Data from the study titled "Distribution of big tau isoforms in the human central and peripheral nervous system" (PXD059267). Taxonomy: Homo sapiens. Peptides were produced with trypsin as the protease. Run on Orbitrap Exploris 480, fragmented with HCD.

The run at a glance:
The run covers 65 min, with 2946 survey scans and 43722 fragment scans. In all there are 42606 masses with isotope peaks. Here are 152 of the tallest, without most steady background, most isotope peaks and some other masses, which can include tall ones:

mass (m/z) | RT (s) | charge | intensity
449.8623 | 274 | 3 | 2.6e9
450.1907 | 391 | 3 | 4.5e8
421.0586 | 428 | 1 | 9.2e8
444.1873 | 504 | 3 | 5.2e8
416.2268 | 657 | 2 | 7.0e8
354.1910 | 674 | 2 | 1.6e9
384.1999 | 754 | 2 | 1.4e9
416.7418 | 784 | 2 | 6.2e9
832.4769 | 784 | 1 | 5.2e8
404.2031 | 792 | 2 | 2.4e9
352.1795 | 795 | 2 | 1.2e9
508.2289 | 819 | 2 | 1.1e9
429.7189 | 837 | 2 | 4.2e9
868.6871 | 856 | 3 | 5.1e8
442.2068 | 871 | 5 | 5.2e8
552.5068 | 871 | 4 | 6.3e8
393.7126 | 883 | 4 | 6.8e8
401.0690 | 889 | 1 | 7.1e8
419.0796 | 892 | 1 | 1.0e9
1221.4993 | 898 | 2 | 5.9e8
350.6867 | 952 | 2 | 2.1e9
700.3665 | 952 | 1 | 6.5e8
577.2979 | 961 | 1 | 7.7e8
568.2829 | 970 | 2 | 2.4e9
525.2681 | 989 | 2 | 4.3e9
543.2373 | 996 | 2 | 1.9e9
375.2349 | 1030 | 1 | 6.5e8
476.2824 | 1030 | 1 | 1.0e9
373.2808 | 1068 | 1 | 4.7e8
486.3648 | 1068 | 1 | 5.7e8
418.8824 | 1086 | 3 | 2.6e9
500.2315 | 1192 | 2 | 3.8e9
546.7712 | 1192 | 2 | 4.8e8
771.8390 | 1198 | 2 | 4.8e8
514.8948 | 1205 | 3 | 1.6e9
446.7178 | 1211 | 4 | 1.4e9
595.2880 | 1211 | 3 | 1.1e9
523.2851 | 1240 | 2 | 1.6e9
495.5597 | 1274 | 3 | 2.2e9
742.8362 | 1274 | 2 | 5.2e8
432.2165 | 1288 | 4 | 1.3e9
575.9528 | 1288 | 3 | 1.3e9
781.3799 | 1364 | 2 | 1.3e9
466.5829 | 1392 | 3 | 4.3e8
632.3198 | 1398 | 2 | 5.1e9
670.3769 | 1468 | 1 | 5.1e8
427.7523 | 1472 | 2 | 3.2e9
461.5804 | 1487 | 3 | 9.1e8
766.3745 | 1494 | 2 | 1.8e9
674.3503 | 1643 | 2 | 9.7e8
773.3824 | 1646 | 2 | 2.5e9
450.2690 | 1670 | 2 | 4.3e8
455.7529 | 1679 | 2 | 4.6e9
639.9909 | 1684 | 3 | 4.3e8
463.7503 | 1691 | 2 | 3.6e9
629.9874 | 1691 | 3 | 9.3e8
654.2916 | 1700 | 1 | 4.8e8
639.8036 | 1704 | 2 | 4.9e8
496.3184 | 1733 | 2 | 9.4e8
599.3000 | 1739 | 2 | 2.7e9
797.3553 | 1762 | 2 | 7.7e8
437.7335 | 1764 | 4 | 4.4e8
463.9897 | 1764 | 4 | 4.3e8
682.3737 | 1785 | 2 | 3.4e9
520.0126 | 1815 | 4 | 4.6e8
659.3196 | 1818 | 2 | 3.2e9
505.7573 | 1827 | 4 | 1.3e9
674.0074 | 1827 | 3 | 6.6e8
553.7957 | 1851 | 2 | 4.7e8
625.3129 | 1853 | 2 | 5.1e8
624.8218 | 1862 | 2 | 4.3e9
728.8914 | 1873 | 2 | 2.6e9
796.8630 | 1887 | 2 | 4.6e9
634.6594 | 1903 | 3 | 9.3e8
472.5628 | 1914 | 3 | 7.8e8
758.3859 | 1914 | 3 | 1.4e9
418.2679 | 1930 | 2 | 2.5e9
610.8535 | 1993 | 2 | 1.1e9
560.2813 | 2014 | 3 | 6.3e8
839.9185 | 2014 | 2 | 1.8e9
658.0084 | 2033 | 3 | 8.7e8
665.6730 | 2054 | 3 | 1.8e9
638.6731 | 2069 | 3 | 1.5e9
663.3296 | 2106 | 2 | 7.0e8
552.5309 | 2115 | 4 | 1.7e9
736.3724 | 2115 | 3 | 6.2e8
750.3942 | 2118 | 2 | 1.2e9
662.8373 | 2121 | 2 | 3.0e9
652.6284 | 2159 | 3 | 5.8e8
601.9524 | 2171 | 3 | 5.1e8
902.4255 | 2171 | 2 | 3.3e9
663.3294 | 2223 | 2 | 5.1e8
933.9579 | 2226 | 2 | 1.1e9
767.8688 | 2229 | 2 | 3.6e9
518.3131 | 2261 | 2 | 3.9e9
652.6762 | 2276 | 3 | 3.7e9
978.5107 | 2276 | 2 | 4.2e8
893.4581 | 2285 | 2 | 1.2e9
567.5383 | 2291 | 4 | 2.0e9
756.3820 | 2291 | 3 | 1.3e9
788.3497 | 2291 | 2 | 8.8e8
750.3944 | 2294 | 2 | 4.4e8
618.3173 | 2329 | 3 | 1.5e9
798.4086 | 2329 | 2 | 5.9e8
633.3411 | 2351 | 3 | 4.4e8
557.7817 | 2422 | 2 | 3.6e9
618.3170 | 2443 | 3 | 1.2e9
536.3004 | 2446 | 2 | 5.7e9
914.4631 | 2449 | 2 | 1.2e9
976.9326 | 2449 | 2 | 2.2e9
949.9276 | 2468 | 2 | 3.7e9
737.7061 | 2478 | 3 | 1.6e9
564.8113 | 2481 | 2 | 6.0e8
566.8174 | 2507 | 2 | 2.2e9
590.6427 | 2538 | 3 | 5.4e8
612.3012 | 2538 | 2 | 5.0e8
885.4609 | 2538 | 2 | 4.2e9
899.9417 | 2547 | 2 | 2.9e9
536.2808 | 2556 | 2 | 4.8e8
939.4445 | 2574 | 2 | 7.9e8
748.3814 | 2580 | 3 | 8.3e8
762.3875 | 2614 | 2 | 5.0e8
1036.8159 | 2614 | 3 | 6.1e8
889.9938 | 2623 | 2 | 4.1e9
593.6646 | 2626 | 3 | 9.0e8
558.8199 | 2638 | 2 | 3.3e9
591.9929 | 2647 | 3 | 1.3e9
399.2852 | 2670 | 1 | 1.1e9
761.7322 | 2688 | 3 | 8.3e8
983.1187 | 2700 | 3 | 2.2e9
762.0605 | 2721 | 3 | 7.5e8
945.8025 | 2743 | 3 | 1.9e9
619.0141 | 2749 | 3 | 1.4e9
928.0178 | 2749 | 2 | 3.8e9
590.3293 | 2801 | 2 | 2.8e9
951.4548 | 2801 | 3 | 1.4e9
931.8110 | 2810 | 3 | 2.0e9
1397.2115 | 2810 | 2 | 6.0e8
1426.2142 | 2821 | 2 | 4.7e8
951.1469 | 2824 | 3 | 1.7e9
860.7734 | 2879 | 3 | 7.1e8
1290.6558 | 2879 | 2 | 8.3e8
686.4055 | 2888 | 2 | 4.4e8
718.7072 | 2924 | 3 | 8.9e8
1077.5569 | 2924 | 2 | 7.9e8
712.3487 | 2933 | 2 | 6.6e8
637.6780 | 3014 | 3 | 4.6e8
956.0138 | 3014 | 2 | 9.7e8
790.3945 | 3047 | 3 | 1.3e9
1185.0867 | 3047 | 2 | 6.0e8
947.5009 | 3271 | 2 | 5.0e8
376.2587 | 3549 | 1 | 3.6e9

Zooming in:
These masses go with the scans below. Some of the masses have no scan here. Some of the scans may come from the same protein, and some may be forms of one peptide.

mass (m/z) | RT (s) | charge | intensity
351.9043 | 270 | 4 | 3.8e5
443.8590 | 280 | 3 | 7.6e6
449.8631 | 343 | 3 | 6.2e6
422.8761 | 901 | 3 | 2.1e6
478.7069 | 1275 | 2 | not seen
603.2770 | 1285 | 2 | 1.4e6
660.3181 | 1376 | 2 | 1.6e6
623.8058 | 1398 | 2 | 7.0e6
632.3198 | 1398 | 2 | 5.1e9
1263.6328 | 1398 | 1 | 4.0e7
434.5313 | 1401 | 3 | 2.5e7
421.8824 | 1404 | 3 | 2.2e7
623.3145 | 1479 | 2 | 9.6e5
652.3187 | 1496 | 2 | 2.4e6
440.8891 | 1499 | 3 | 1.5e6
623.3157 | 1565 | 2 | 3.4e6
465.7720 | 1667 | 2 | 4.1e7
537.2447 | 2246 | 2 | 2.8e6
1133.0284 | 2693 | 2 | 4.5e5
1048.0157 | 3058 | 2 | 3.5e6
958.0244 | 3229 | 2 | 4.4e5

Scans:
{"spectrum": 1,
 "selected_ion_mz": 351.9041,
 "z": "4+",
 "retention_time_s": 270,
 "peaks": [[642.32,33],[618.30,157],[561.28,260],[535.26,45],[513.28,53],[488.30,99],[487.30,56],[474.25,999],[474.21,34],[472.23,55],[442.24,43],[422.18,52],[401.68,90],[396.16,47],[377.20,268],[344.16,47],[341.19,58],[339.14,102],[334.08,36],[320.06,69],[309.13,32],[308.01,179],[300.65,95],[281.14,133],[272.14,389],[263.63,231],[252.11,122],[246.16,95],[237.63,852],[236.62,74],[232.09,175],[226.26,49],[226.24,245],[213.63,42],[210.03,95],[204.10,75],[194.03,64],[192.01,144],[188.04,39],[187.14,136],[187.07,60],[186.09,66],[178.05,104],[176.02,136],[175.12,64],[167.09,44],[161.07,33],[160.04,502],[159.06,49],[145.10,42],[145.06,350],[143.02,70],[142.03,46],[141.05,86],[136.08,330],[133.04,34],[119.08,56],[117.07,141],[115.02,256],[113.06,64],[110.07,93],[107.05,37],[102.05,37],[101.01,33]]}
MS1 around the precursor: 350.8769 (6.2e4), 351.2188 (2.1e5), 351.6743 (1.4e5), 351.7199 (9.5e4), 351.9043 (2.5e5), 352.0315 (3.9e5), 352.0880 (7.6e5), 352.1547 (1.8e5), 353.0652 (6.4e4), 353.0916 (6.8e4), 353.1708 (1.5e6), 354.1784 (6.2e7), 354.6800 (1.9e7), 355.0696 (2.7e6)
Identified fragments:
341.19 → y2 +H(cam)K
442.24 → y3 +T
513.28 → y4 +A
642.32 → y5 +E
401.68 → y6++ +C(cam)
252.11 → b2 +HN
339.14 → b3 +S
161.07 → b3-H2O++
102.05 → imm(E)
110.07 → imm(H)
133.04 → imm(C(cam))
136.08 → imm(Y)
Possible peptides: {"HNSYTC(cam)EATH(cam)K": "unlikely"}

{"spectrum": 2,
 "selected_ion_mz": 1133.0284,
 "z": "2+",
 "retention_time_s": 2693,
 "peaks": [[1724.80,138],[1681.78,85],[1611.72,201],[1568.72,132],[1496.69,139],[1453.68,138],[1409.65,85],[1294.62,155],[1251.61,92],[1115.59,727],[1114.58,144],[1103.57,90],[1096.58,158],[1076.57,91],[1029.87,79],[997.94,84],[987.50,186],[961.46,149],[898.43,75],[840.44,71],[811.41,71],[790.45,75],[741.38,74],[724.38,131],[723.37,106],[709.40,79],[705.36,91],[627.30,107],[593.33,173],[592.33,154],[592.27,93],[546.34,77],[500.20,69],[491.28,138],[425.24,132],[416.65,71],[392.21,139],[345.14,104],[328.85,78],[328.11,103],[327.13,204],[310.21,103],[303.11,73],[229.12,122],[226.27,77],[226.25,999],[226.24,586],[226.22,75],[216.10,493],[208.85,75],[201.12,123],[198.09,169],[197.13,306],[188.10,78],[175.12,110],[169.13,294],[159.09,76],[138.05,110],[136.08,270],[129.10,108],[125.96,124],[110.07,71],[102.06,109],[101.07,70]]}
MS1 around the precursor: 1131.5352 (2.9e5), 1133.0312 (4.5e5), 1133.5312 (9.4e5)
Identified fragments:
175.12 → y1 +R
546.34 → y4 +SK(carb)L
709.40 → y5 +Y
840.44 → y6 +M
987.50 → y7 +F
1294.62 → y10 +GSY
1409.65 → y11 +D
1496.69 → y12 +S
1611.72 → y13 +D
1724.80 → y14 +L
216.10 → b2 +NT
345.14 → b3 +E
198.09 → b2-H2O
327.13 → b3-H2O
328.11 → b3-NH3
188.10 → a2
310.21 → PVL internal
425.24 → PVLD internal
627.30 → PVLDSD internal
102.06 → imm(E)
136.08 → imm(Y)
Possible peptides: {"NTEPVLDSDGSYFMYSK(carb)LR": "probable"}

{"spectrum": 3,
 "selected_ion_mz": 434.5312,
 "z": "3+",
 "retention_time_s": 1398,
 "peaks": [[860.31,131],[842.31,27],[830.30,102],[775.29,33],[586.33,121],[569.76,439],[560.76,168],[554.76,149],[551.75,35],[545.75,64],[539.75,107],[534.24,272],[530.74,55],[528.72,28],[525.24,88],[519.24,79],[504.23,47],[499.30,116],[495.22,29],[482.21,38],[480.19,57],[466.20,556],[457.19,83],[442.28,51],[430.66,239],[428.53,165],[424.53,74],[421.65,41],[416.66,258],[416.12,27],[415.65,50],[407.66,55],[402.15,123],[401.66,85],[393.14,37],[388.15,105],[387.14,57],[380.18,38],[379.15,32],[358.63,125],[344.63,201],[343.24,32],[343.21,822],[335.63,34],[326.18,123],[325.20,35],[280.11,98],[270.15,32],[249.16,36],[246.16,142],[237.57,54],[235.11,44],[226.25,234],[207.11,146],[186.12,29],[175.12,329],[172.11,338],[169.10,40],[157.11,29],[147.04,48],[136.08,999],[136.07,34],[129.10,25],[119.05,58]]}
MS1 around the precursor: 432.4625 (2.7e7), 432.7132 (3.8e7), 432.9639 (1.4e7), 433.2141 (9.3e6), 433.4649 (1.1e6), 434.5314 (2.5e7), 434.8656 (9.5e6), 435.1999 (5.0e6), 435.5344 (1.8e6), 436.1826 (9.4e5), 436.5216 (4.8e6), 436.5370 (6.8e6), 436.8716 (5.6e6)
Identified fragments:
175.12 → y1 +R
246.16 → y2 +A
343.21 → y3 +P
172.11 → y3++
442.28 → y4 +V
499.30 → y5 +G
586.33 → y6 +S
534.24 → y10++
569.76 → y11++ +A
380.18 → y11+++
235.11 → b2 +YA
860.31 → b8
157.11 → y1-H2O
325.20 → y3-H2O
326.18 → y3-NH3
482.21 → y9-NH3++
525.24 → y10-H2O++
560.76 → y11-H2O++
842.31 → b8-H2O
207.11 → a2
428.53 → p-H2O+++
169.10 → PA internal
136.08 → imm(Y)
Possible peptides: {"YASNLESGVPAR plus a calcium ion in place of two protons (+37.947 Da), site not determined": "probable"}

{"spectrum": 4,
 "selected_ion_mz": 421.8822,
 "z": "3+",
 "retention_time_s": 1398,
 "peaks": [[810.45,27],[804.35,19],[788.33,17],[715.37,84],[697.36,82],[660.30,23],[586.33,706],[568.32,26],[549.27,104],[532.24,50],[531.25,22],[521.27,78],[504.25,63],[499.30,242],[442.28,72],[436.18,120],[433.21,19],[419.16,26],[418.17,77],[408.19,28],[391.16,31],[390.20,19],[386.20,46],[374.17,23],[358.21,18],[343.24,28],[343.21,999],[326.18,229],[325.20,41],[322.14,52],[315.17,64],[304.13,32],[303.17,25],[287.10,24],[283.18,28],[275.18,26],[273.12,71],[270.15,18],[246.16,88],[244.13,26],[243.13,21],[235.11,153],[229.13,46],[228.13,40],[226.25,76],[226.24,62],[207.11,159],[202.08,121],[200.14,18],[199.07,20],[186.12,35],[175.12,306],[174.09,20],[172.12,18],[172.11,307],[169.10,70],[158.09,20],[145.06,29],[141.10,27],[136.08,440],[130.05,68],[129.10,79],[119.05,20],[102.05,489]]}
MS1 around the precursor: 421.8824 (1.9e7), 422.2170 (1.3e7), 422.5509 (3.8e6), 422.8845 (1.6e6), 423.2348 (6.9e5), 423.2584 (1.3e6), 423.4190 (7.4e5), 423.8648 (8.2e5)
Relative to scan 3, this peptide measures about 37.95 Da lighter. The peaks in common include scan 3's b2, y1, y2, y3, y3++, y4, y5 and y6.
Identified fragments:
175.12 → y1 +R
246.16 → y2 +A
343.21 → y3 +P
172.11 → y3++
442.28 → y4 +V
499.30 → y5 +G
586.33 → y6 +S
715.37 → y7 +E
235.11 → b2 +YA
322.14 → b3 +S
436.18 → b4 +N
549.27 → b5 +L
158.09 → y1-NH3
229.13 → y2-NH3
325.20 → y3-H2O
326.18 → y3-NH3
568.32 → y6-H2O
697.36 → y7-H2O
810.45 → y8-H2O
304.13 → b3-H2O
418.17 → b4-H2O
419.16 → b4-NH3
531.25 → b5-H2O
532.24 → b5-NH3
660.30 → b6-H2O
804.35 → b8-H2O
207.11 → a2
408.19 → a4
521.27 → a5
141.10 → PA-CO internal
145.06 → SG internal
169.10 → PA internal
174.09 → SN-CO internal
200.14 → NL-CO internal
202.08 → SN internal
228.13 → NL internal
243.13 → LE internal
244.13 → SGV internal
273.12 → ASN internal
315.17 → SNL internal
386.20 → ASNL internal
102.05 → imm(E)
136.08 → imm(Y)
Possible peptides: {"YASNLESGVPAR": "confident"}

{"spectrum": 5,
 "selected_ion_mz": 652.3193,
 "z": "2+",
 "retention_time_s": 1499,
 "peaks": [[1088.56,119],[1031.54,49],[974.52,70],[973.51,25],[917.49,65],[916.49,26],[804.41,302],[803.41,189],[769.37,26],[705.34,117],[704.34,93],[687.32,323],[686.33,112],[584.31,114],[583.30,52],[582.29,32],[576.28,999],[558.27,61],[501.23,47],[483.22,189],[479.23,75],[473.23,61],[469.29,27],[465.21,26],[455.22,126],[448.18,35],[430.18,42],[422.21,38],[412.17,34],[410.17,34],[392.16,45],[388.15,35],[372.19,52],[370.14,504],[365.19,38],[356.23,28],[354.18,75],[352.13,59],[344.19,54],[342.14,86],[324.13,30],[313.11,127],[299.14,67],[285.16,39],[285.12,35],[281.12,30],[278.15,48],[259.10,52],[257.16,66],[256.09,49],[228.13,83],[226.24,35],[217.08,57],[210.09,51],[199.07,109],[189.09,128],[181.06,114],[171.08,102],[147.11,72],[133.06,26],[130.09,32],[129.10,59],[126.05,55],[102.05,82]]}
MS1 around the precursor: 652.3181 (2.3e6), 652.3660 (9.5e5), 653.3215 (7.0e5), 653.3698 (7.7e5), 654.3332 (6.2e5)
Identified fragments:
147.11 → y1 +K
278.15 → y2 +M
365.19 → y3 +S
422.21 → y4 +G
479.23 → y5 +G
576.28 → y6 +P
704.34 → y7 +Q
803.41 → y8 +V
916.49 → y9 +L
973.51 → y10 +G
217.08 → b2 +ES
388.15 → b5 +GGG
501.23 → b6 +L
129.10 → y1-H2O
130.09 → y1-NH3
558.27 → y6-H2O
686.33 → y7-H2O
687.32 → y7-NH3
199.07 → b2-H2O
256.09 → b3-H2O
313.11 → b4-H2O
370.14 → b5-H2O
483.22 → b6-H2O
582.29 → b7-H2O
102.05 → a1
189.09 → a2
473.23 → a6
228.13 → VQ internal
259.10 → SGGG internal
285.16 → GGGL internal
299.14 → PGGS internal
430.18 → PGGSM internal
Possible peptides: {"ESGGGLVQPGGSMK": "confident"}

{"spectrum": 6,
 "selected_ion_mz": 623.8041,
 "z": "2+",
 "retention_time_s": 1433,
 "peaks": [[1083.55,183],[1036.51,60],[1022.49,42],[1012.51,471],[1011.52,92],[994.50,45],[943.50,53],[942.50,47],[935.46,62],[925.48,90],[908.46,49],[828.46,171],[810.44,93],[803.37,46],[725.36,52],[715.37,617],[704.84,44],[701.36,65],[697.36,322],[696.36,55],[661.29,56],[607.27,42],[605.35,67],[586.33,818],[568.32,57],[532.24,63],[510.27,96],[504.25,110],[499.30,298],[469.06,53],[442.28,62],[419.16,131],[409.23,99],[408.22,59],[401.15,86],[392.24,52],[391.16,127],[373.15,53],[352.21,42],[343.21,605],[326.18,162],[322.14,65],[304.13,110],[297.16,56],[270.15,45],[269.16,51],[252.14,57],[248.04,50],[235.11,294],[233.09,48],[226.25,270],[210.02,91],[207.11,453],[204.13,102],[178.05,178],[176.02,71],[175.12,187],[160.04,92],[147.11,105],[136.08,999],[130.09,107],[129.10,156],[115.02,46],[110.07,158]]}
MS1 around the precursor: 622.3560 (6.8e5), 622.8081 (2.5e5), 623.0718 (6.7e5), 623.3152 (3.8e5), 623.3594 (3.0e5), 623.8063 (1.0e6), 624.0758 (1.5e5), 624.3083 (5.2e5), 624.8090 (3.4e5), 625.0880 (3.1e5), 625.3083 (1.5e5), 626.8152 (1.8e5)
Compared with scan 4, the neutral mass is about 17.03 Da lighter. The peaks in common include scan 4's b2, b3, y1, y3, y4, y5, y6 and y7. Shifted by that mass: that scan's b4 to 419.16, b5 to 532.24.
Identified fragments:
175.12 → y1 +R
343.21 → y3 +PA
442.28 → y4 +V
499.30 → y5 +G
586.33 → y6 +S
715.37 → y7 +E
828.46 → y8 +L
925.48 → y9 +N(-nh3)
1012.51 → y10 +S
1083.55 → y11 +A
235.11 → b2 +YA
322.14 → b3 +S
419.16 → b4 +N(-nh3)
532.24 → b5 +L
661.29 → b6 +E
326.18 → y3-NH3
568.32 → y6-H2O
697.36 → y7-H2O
810.44 → y8-H2O
994.50 → y10-H2O
304.13 → b3-H2O
401.15 → b4-H2O
207.11 → a2
391.16 → a4
504.25 → a5
136.08 → imm(Y)
Possible peptides: {"YASN(-nh3)LESGVPAR": "likely"}

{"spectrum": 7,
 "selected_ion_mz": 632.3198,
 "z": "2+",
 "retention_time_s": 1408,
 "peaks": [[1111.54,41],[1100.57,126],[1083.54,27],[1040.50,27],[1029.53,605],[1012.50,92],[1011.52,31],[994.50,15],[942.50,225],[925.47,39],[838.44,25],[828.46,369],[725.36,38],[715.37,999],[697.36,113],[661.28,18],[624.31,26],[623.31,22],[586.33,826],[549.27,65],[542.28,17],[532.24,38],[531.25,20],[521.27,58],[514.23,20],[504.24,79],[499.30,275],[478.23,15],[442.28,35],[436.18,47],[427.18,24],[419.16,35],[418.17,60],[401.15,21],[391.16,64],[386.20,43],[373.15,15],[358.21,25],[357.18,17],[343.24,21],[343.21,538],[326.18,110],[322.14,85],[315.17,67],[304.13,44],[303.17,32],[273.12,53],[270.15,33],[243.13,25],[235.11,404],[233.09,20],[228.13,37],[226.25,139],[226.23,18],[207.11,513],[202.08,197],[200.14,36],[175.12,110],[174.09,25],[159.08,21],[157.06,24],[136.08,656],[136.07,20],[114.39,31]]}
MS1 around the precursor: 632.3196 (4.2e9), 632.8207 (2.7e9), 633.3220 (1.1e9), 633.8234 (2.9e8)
The same neutral mass as scan 4, in a different charge state and at about the same time. Recurring here: that scan's b4, b5, y1, y3, y4, y5, y6 and y7.
Identified fragments:
175.12 → y1 +R
343.21 → y3 +PA
442.28 → y4 +V
499.30 → y5 +G
586.33 → y6 +S
715.37 → y7 +E
828.46 → y8 +L
942.50 → y9 +N
1029.53 → y10 +S
1100.57 → y11 +A
235.11 → b2 +YA
322.14 → b3 +S
436.18 → b4 +N
549.27 → b5 +L
326.18 → y3-NH3
697.36 → y7-H2O
925.47 → y9-NH3
1011.52 → y10-H2O
1012.50 → y10-NH3
1083.54 → y11-NH3
304.13 → b3-H2O
418.17 → b4-H2O
419.16 → b4-NH3
531.25 → b5-H2O
532.24 → b5-NH3
661.28 → b6-NH3
207.11 → a2
521.27 → a5
623.31 → p-H2O++
159.08 → AS internal
174.09 → SN-CO internal
200.14 → NL-CO internal
202.08 → SN internal
228.13 → NL internal
243.13 → LE internal
273.12 → ASN internal
315.17 → SNL internal
357.18 → NLE internal
386.20 → ASNL internal
136.08 → imm(Y)
Possible peptides: {"YASNLESGVPAR": "confident"}

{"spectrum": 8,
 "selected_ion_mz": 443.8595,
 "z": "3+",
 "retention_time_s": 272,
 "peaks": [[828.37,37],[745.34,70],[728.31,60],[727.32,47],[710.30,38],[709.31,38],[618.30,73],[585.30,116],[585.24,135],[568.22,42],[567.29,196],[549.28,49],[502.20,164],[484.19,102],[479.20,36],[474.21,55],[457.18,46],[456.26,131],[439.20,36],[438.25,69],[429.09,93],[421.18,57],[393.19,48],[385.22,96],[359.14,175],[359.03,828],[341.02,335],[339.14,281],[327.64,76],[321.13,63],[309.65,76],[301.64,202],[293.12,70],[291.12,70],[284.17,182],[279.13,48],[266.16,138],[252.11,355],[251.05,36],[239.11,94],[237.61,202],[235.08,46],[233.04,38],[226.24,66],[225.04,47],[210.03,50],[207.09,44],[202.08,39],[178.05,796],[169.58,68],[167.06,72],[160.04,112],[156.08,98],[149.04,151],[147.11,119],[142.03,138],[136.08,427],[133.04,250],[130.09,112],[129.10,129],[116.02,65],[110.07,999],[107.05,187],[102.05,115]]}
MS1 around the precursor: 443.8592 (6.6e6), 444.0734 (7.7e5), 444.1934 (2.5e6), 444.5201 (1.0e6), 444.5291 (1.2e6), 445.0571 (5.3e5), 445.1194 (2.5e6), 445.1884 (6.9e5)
Identified fragments:
147.11 → y1 +K
284.17 → y2 +H
385.22 → y3 +T
456.26 → y4 +A
567.29 → y5 +E(-h2o)
727.32 → y6 +C(cam)
828.37 → y7 +T
252.11 → b2 +HN
339.14 → b3 +S
502.20 → b4 +Y
129.10 → y1-H2O
130.09 → y1-NH3
266.16 → y2-H2O
438.25 → y4-H2O
549.28 → y5-H2O
709.31 → y6-H2O
710.30 → y6-NH3
235.08 → b2-NH3
321.13 → b3-H2O
484.19 → b4-H2O
585.24 → b5-H2O
293.12 → b5-H2O++
474.21 → a4
202.08 → NS internal
239.11 → TH internal
421.18 → E(-h2o)ATH internal
110.07 → imm(H)
133.04 → imm(C(cam))
136.08 → imm(Y)
Possible peptides: {"HNSYTC(cam)E(-h2o)ATHK": "possible", "HNSYT(-h2o)C(cam)EATHK": "unlikely"}
The peaks do not settle the modification site.

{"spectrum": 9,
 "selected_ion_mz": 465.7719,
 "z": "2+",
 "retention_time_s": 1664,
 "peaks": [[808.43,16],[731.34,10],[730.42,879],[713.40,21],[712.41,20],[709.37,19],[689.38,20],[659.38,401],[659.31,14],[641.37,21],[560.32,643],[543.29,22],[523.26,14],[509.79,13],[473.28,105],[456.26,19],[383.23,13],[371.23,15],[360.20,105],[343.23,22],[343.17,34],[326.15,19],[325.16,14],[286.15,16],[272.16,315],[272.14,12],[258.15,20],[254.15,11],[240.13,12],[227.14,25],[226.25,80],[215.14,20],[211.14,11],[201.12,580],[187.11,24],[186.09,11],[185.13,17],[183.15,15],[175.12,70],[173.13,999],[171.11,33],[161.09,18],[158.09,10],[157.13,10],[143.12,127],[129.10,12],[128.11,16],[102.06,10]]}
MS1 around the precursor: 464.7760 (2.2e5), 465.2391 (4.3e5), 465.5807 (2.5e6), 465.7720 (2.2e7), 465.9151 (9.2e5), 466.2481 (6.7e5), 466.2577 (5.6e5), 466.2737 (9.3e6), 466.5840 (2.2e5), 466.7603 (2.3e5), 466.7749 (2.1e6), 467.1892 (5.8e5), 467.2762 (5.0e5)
Identified fragments:
175.12 → y1 +R
360.20 → y3 +GQ
473.28 → y4 +L
560.32 → y5 +S
659.38 → y6 +V
730.42 → y7 +A
201.12 → b2 +SL
272.16 → b3 +A
371.23 → b4 +V
158.09 → y1-NH3
286.15 → y2-NH3
343.17 → y3-NH3
456.26 → y4-NH3
543.29 → y5-NH3
641.37 → y6-H2O
712.41 → y7-H2O
254.15 → b3-H2O
173.13 → a2
343.23 → a4
143.12 → AV-CO internal
157.13 → LA-CO internal
171.11 → AV internal
185.13 → LA internal
186.09 → GQ internal
187.11 → VS internal
240.13 → AVS-H2O internal
258.15 → AVS internal
Possible peptides: {"SLAVSLGQR": "confident"}

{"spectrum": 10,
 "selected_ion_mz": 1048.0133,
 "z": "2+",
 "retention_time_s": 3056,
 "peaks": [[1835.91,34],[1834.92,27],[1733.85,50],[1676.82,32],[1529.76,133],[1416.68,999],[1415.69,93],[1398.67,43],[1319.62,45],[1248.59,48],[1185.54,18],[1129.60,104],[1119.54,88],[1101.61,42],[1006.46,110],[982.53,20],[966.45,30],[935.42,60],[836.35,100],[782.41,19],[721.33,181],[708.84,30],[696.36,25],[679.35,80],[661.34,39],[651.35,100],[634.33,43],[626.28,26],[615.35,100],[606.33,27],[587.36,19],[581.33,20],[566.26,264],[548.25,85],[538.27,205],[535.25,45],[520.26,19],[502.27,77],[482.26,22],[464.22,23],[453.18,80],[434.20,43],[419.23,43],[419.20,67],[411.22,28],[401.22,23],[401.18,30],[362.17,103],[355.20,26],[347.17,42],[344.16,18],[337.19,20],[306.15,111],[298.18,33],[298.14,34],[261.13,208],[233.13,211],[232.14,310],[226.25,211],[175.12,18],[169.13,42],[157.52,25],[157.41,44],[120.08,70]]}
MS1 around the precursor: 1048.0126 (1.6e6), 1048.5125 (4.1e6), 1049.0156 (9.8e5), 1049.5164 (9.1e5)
Identified fragments:
679.35 → y7
566.26 → b5
1415.69 → b13
434.20 → y4-H2O
661.34 → y7-H2O
548.25 → b5-H2O
1398.67 → b13-NH3
538.27 → a5
120.08 → imm(F)
Possible peptides: {"QKDGHGEAIM(ox)FKGLGGMSSK at M+1": "unlikely"}

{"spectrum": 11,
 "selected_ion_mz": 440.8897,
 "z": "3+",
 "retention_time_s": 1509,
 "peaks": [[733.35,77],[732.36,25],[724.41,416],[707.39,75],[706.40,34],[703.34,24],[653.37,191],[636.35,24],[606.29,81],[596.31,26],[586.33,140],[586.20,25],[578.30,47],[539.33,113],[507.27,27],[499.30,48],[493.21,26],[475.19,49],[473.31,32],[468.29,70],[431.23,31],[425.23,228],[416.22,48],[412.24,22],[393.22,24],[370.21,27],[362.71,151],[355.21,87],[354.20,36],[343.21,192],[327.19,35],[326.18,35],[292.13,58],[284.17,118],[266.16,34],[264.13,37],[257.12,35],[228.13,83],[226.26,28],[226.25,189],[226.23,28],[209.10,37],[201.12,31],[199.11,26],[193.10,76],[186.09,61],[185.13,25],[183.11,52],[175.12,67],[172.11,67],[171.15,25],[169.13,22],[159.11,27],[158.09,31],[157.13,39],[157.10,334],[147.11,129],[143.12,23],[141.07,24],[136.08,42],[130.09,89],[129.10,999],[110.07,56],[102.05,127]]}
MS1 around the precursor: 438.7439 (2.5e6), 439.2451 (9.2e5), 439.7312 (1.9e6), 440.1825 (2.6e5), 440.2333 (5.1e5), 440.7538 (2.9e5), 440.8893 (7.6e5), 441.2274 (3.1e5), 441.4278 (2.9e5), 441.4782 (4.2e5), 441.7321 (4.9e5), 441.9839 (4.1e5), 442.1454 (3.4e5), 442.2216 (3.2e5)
Relative to scan 7, this peptide measures about 57.02 Da heavier. Recurring here: scan 7's y1, y3, y5 and y6. Moved by the same mass: that scan's b2 to 292.13, b4 to 493.21, b5 to 606.29.
Identified fragments:
175.12 → y1 +R
343.21 → y3 +PA
172.11 → y3++
499.30 → y5 +GV
586.33 → y6 +S
292.13 → b2 +(cam)-YA
493.21 → b4 +SN
606.29 → b5 +L
158.09 → y1-NH3
326.18 → y3-NH3
475.19 → b4-H2O
193.10 → a1
264.13 → a2
102.05 → imm(E)
136.08 → imm(Y)
Possible peptides: {"(cam)-YASNLESGVPAR": "likely"}

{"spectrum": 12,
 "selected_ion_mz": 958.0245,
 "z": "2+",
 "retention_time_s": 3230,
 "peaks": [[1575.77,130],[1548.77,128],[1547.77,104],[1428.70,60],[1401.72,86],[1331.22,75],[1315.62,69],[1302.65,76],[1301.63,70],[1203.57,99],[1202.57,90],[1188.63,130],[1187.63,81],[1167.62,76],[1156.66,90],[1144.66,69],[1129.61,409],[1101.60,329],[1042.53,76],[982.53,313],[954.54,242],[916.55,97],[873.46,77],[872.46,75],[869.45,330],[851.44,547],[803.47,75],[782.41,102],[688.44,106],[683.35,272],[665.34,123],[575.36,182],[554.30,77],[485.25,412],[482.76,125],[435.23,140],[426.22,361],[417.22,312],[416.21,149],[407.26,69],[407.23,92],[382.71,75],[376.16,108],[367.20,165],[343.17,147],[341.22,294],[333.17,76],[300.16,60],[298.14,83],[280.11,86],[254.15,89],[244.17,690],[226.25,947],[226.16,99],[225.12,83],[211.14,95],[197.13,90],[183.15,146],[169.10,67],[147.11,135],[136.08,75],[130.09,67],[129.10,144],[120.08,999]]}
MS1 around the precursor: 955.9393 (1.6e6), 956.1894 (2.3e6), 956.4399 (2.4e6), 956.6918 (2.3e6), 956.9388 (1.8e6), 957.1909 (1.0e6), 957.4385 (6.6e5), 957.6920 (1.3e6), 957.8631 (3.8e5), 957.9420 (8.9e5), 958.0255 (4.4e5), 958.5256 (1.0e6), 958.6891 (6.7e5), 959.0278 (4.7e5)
Identified fragments:
147.11 → y1 +K
407.26 → y3 +LF
575.36 → y5 +PA
688.44 → y6 +L
803.47 → y7 +D
916.55 → y8 +I
1144.66 → y10 +DI
300.16 → b3 +ELG
129.10 → y1-H2O
130.09 → y1-NH3
225.12 → b2-H2O
120.08 → imm(F)
Possible peptides: {"ELGLTEQDIIDLPALFK": "confident"}

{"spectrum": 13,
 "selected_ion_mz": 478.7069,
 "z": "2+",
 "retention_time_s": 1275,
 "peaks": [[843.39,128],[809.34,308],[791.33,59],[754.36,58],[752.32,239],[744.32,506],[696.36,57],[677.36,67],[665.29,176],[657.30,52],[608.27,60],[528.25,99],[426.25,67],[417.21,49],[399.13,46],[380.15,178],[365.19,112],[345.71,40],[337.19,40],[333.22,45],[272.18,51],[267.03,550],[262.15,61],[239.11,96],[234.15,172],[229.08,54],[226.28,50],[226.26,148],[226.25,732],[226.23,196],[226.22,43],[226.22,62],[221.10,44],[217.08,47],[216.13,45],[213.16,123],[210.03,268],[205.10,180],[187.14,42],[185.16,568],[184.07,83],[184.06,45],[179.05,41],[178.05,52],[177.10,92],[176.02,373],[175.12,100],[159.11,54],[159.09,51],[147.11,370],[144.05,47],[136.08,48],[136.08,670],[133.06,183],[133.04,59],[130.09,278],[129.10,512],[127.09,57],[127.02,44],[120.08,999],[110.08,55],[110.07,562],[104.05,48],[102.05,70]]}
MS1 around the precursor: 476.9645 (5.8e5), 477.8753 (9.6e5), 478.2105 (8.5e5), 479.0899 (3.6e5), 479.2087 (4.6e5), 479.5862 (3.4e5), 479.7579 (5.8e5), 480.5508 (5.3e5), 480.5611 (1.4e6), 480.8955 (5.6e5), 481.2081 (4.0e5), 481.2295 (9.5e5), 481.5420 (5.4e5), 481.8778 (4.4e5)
Identified fragments:
175.12 → y1 +R
239.11 → y4++ +NMG
608.27 → y5 +M
665.29 → y6 +G
752.32 → y7 +S
809.34 → y8 +G
205.10 → b2 +FG
791.33 → y8-H2O
177.10 → a2
104.05 → imm(M)
120.08 → imm(F)
Possible peptides: {"FGSGMNMGR": "probable"}

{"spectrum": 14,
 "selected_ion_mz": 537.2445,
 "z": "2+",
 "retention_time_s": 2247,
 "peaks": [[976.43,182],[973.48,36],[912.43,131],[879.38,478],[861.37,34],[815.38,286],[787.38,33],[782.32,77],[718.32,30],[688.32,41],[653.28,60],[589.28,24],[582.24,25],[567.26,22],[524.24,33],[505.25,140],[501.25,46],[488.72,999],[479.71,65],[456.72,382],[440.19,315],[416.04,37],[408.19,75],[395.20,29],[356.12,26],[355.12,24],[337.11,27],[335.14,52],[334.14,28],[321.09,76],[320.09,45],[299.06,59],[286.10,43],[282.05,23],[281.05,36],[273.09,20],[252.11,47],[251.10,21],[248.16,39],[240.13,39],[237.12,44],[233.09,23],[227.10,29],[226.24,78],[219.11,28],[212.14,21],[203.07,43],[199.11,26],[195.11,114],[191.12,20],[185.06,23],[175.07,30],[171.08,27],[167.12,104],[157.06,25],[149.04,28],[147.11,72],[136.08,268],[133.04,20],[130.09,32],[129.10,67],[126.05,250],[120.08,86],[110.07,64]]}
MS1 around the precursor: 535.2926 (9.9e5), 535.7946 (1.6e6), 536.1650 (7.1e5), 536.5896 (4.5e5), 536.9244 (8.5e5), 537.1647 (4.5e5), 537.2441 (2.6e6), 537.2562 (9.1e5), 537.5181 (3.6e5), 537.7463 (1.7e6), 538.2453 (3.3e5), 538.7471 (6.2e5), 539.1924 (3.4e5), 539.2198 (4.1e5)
Identified fragments:
147.11 → y1 +K
248.16 → y2 +T
395.20 → y3 +M(ox)
524.24 → y4 +E
653.28 → y5 +E
782.32 → y6 +E
879.38 → y7 +P
440.19 → y7++
976.43 → y8 +P
488.72 → y8++
195.11 → b2 +PP
129.10 → y1-H2O
130.09 → y1-NH3
589.28 → y5-CH4SO
718.32 → y6-CH4SO
815.38 → y7-CH4SO
861.37 → y7-H2O
408.19 → y7-CH4SO++
912.43 → y8-CH4SO
456.72 → y8-CH4SO++
479.71 → y8-H2O++
167.12 → a2
505.25 → p-CH4SO++
199.11 → PE-CO internal
227.10 → PE internal
582.24 → PPEEE internal
Possible peptides: {"PPPEEEM(ox)TK": "confident"}

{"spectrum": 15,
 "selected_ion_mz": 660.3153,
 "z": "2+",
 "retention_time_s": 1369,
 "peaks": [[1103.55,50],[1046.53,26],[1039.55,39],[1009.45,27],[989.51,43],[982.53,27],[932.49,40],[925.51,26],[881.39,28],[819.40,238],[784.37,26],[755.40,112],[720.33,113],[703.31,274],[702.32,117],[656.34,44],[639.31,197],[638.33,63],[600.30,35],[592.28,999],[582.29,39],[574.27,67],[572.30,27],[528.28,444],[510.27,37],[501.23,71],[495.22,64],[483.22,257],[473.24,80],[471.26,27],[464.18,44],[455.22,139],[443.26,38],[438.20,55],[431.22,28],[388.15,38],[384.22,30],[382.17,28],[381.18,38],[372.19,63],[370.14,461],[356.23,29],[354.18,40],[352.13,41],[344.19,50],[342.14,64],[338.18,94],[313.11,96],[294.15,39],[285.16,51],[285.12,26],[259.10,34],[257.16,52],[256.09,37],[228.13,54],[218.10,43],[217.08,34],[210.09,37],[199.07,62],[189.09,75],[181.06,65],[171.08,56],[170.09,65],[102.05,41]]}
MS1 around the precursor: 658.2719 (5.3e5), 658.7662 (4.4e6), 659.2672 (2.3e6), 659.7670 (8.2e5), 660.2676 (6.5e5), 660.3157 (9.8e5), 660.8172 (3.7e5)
Against scan 5, this peptide measures about 15.99 Da heavier. Shared peaks include scan 5's b2, b5 and b6. Moved by the same mass: that scan's y2 to 294.15, y3 to 381.18, y4 to 438.20, y5 to 495.22, y6 to 592.28.
Identified fragments:
294.15 → y2 +M(ox)K
381.18 → y3 +S
438.20 → y4 +G
495.22 → y5 +G
592.28 → y6 +P
720.33 → y7 +Q
819.40 → y8 +V
932.49 → y9 +L
989.51 → y10 +G
1046.53 → y11 +G
1103.55 → y12 +G
217.08 → b2 +ES
388.15 → b5 +GGG
501.23 → b6 +L
600.30 → b7 +V
431.22 → y5-CH4SO
528.28 → y6-CH4SO
574.27 → y6-H2O
656.34 → y7-CH4SO
702.32 → y7-H2O
703.31 → y7-NH3
755.40 → y8-CH4SO
925.51 → y10-CH4SO
982.53 → y11-CH4SO
1039.55 → y12-CH4SO
199.07 → b2-H2O
256.09 → b3-H2O
313.11 → b4-H2O
370.14 → b5-H2O
483.22 → b6-H2O
1009.45 → b12-NH3
102.05 → a1
189.09 → a2
473.24 → a6
572.30 → a7
228.13 → VQ internal
259.10 → SGGG internal
285.16 → GGGL internal
Possible peptides: {"ESGGGLVQPGGSM(ox)K": "confident"}

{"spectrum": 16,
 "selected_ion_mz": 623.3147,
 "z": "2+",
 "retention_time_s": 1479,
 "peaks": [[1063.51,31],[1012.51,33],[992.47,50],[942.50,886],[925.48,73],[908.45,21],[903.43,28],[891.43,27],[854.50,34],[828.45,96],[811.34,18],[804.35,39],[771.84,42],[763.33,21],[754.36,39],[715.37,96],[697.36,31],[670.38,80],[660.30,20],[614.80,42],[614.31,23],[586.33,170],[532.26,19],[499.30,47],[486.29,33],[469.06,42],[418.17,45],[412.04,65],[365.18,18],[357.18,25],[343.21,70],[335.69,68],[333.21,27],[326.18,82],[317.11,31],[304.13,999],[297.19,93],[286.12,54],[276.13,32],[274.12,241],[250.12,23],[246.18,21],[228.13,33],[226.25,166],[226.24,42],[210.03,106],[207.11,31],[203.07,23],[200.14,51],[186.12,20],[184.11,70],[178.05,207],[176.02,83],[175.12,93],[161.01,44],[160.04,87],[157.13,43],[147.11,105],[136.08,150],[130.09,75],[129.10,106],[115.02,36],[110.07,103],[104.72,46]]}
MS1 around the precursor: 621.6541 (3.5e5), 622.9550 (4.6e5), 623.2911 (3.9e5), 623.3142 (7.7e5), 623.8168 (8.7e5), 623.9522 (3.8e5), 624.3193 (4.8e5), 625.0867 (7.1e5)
Compared with scan 4, the neutral mass is about 18.01 Da lighter. Recurring here: that scan's y1, y3, y5, y6 and y7. Moved by the same mass: scan 4's b3 to 304.13, b4 to 418.17.
Identified fragments:
175.12 → y1 +R
343.21 → y3 +PA
499.30 → y5 +GV
586.33 → y6 +S
715.37 → y7 +E
828.45 → y8 +L
942.50 → y9 +N
304.13 → b3 +YAS(-h2o)
418.17 → b4 +N
660.30 → b6 +LE
804.35 → b8 +SG
903.43 → b9 +V
326.18 → y3-NH3
697.36 → y7-H2O
925.48 → y9-NH3
286.12 → b3-H2O
207.11 → a2
276.13 → a3
614.31 → p-H2O++
614.80 → p-NH3++
200.14 → NL-CO internal
228.13 → NL internal
357.18 → NLE internal
136.08 → imm(Y)
Possible peptides: {"YAS(-h2o)NLESGVPAR": "likely"}

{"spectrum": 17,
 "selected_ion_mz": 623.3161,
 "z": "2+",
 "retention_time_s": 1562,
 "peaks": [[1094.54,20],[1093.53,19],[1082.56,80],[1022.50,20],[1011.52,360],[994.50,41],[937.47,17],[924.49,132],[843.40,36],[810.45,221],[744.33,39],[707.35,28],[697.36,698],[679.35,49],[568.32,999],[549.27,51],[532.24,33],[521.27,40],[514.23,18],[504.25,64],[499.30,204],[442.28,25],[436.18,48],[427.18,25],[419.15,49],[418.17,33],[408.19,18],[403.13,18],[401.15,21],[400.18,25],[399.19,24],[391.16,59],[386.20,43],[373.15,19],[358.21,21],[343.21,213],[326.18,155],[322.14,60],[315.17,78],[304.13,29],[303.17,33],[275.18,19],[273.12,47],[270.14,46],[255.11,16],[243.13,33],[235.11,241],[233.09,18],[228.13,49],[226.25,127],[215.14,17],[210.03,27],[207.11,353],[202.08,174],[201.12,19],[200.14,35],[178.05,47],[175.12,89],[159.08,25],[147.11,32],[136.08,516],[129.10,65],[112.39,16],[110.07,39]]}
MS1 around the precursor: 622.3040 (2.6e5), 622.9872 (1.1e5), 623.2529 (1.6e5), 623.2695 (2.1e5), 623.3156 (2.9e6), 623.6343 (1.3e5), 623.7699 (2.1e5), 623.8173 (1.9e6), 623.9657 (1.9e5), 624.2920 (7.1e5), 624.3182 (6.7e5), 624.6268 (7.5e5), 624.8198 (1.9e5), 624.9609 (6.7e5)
Relative to scan 4, the neutral mass is about 18.01 Da lighter. Recurring here: that scan's b2, b3, b4, b5, y1, y3, y4 and y5. Moved by the same mass: that scan's y6 to 568.32, y7 to 697.36.
Identified fragments:
175.12 → y1 +R
343.21 → y3 +PA
442.28 → y4 +V
499.30 → y5 +G
568.32 → y6 +S(-h2o)
697.36 → y7 +E
810.45 → y8 +L
924.49 → y9 +N
1011.52 → y10 +S
1082.56 → y11 +A
235.11 → b2 +YA
322.14 → b3 +S
436.18 → b4 +N
549.27 → b5 +L
326.18 → y3-NH3
679.35 → y7-H2O
994.50 → y10-NH3
304.13 → b3-H2O
418.17 → b4-H2O
419.15 → b4-NH3
532.24 → b5-NH3
207.11 → a2
408.19 → a4
521.27 → a5
159.08 → AS internal
200.14 → NL-CO internal
202.08 → SN internal
215.14 → LE-CO internal
228.13 → NL internal
243.13 → LE internal
255.11 → ASN-H2O internal
273.12 → ASN internal
315.17 → SNL internal
386.20 → ASNL internal
136.08 → imm(Y)
Possible peptides: {"YASNLES(-h2o)GVPAR": "probable"}

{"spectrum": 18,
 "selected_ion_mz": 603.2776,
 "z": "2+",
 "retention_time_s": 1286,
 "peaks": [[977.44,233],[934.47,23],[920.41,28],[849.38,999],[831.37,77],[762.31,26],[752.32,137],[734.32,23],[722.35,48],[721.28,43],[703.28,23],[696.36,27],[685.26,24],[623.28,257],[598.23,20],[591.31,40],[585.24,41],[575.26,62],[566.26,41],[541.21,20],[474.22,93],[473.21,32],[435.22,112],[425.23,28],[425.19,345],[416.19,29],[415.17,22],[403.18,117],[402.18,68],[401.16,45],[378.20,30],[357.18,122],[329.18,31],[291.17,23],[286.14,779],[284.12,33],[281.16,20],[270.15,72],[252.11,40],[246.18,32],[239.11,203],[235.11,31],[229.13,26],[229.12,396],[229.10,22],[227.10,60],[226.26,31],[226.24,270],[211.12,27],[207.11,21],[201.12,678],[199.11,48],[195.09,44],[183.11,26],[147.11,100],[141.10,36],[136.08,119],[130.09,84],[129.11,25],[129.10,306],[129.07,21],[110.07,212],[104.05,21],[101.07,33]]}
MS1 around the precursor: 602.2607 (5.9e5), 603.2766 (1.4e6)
Identified fragments:
147.11 → y1 +K
291.17 → y3 +GS
378.20 → y4 +S
435.22 → y5 +G
566.26 → y6 +M
623.28 → y7 +G
752.32 → y8 +E
849.38 → y9 +P
425.19 → y9++
920.41 → y10 +A
977.44 → y11 +G
229.12 → b2 +DL
286.14 → b3 +G
357.18 → b4 +A
129.10 → y1-H2O
130.09 → y1-NH3
734.32 → y8-H2O
831.37 → y9-H2O
416.19 → y9-H2O++
201.12 → a2
329.18 → a4
101.07 → GA-CO internal
129.07 → GA internal
199.11 → PE-CO internal
227.10 → PE internal
284.12 → PEG internal
415.17 → PEGM internal
104.05 → imm(M)
Possible peptides: {"DLGAPEGMGSGSK": "confident"}

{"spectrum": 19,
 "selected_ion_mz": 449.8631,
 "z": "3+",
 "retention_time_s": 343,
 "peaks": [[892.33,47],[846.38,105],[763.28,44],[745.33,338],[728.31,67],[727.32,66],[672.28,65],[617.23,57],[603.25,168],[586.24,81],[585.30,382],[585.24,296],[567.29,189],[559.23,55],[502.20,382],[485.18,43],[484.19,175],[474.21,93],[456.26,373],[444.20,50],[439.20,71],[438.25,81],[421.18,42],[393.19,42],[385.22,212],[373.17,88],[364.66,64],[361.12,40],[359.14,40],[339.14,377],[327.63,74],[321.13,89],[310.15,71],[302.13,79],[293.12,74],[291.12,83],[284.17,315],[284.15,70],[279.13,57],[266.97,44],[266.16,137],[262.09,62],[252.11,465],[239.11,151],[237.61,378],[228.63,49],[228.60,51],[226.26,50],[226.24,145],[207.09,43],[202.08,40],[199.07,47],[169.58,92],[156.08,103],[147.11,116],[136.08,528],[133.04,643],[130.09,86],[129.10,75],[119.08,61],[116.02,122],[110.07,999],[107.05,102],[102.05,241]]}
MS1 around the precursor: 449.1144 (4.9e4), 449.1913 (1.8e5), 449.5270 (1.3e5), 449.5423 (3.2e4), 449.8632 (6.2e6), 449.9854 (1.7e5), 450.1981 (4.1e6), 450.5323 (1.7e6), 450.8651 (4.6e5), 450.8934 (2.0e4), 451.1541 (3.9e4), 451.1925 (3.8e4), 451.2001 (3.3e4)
Identified fragments:
147.11 → y1 +K
284.17 → y2 +H
385.22 → y3 +T
456.26 → y4 +A
228.63 → y4++
585.30 → y5 +E
745.33 → y6 +C(cam)
373.17 → y6++
846.38 → y7 +T
252.11 → b2 +HN
339.14 → b3 +S
502.20 → b4 +Y
603.25 → b5 +T
302.13 → b5++
763.28 → b6 +C(cam)
892.33 → b7 +E
129.10 → y1-H2O
130.09 → y1-NH3
266.16 → y2-H2O
438.25 → y4-H2O
567.29 → y5-H2O
284.15 → y5-H2O++
727.32 → y6-H2O
728.31 → y6-NH3
364.66 → y6-NH3++
321.13 → b3-H2O
484.19 → b4-H2O
485.18 → b4-NH3
585.24 → b5-H2O
293.12 → b5-H2O++
474.21 → a4
202.08 → NS internal
239.11 → TH internal
262.09 → TC(cam) internal
310.15 → ATH internal
361.12 → C(cam)EA internal
439.20 → EATH internal
102.05 → imm(E)
110.07 → imm(H)
133.04 → imm(C(cam))
136.08 → imm(Y)
Possible peptides: {"HNSYTC(cam)EATHK": "confident"}

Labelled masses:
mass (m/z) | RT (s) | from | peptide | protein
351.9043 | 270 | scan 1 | HNSYTC(cam)EATH(cam)K (only a guess) | -
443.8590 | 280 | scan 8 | HNSYTC(cam)E(-h2o)ATHK (site uncertain) | -
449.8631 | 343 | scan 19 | HNSYTC(cam)EATHK | -
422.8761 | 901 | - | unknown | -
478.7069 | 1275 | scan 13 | FGSGMNMGR | HNRNPM
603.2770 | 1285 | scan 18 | DLGAPEGMGSGSK | IGFN1
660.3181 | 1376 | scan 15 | ESGGGLVQPGGSM(ox)K | -
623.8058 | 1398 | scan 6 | YASN(-nh3)LESGVPAR (uncertain) | -
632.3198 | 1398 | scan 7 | YASNLESGVPAR | -
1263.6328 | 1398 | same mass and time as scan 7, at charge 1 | YASNLESGVPAR | -
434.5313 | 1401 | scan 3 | YASNLESGVPAR, carrying a calcium ion in place of two protons (+37.947 Da) at an undetermined site | -
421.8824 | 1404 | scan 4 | YASNLESGVPAR | -
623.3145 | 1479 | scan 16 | YAS(-h2o)NLESGVPAR (uncertain) | -
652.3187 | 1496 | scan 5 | ESGGGLVQPGGSMK | -
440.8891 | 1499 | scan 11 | (cam)-YASNLESGVPAR (uncertain) | -
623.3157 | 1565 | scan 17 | YASNLES(-h2o)GVPAR | -
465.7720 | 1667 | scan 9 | SLAVSLGQR | -
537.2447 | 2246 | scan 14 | PPPEEEM(ox)TK | -
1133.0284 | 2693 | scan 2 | NTEPVLDSDGSYFMYSK(carb)LR | -
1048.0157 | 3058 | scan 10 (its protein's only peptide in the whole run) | QKDGHGEAIM(ox)FKGLGGMSSK at M+1 (only a guess) | PADI2, if the peptide is right (rests on one peptide)
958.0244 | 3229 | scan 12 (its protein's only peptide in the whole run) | ELGLTEQDIIDLPALFK | PADI2 (rests on one peptide)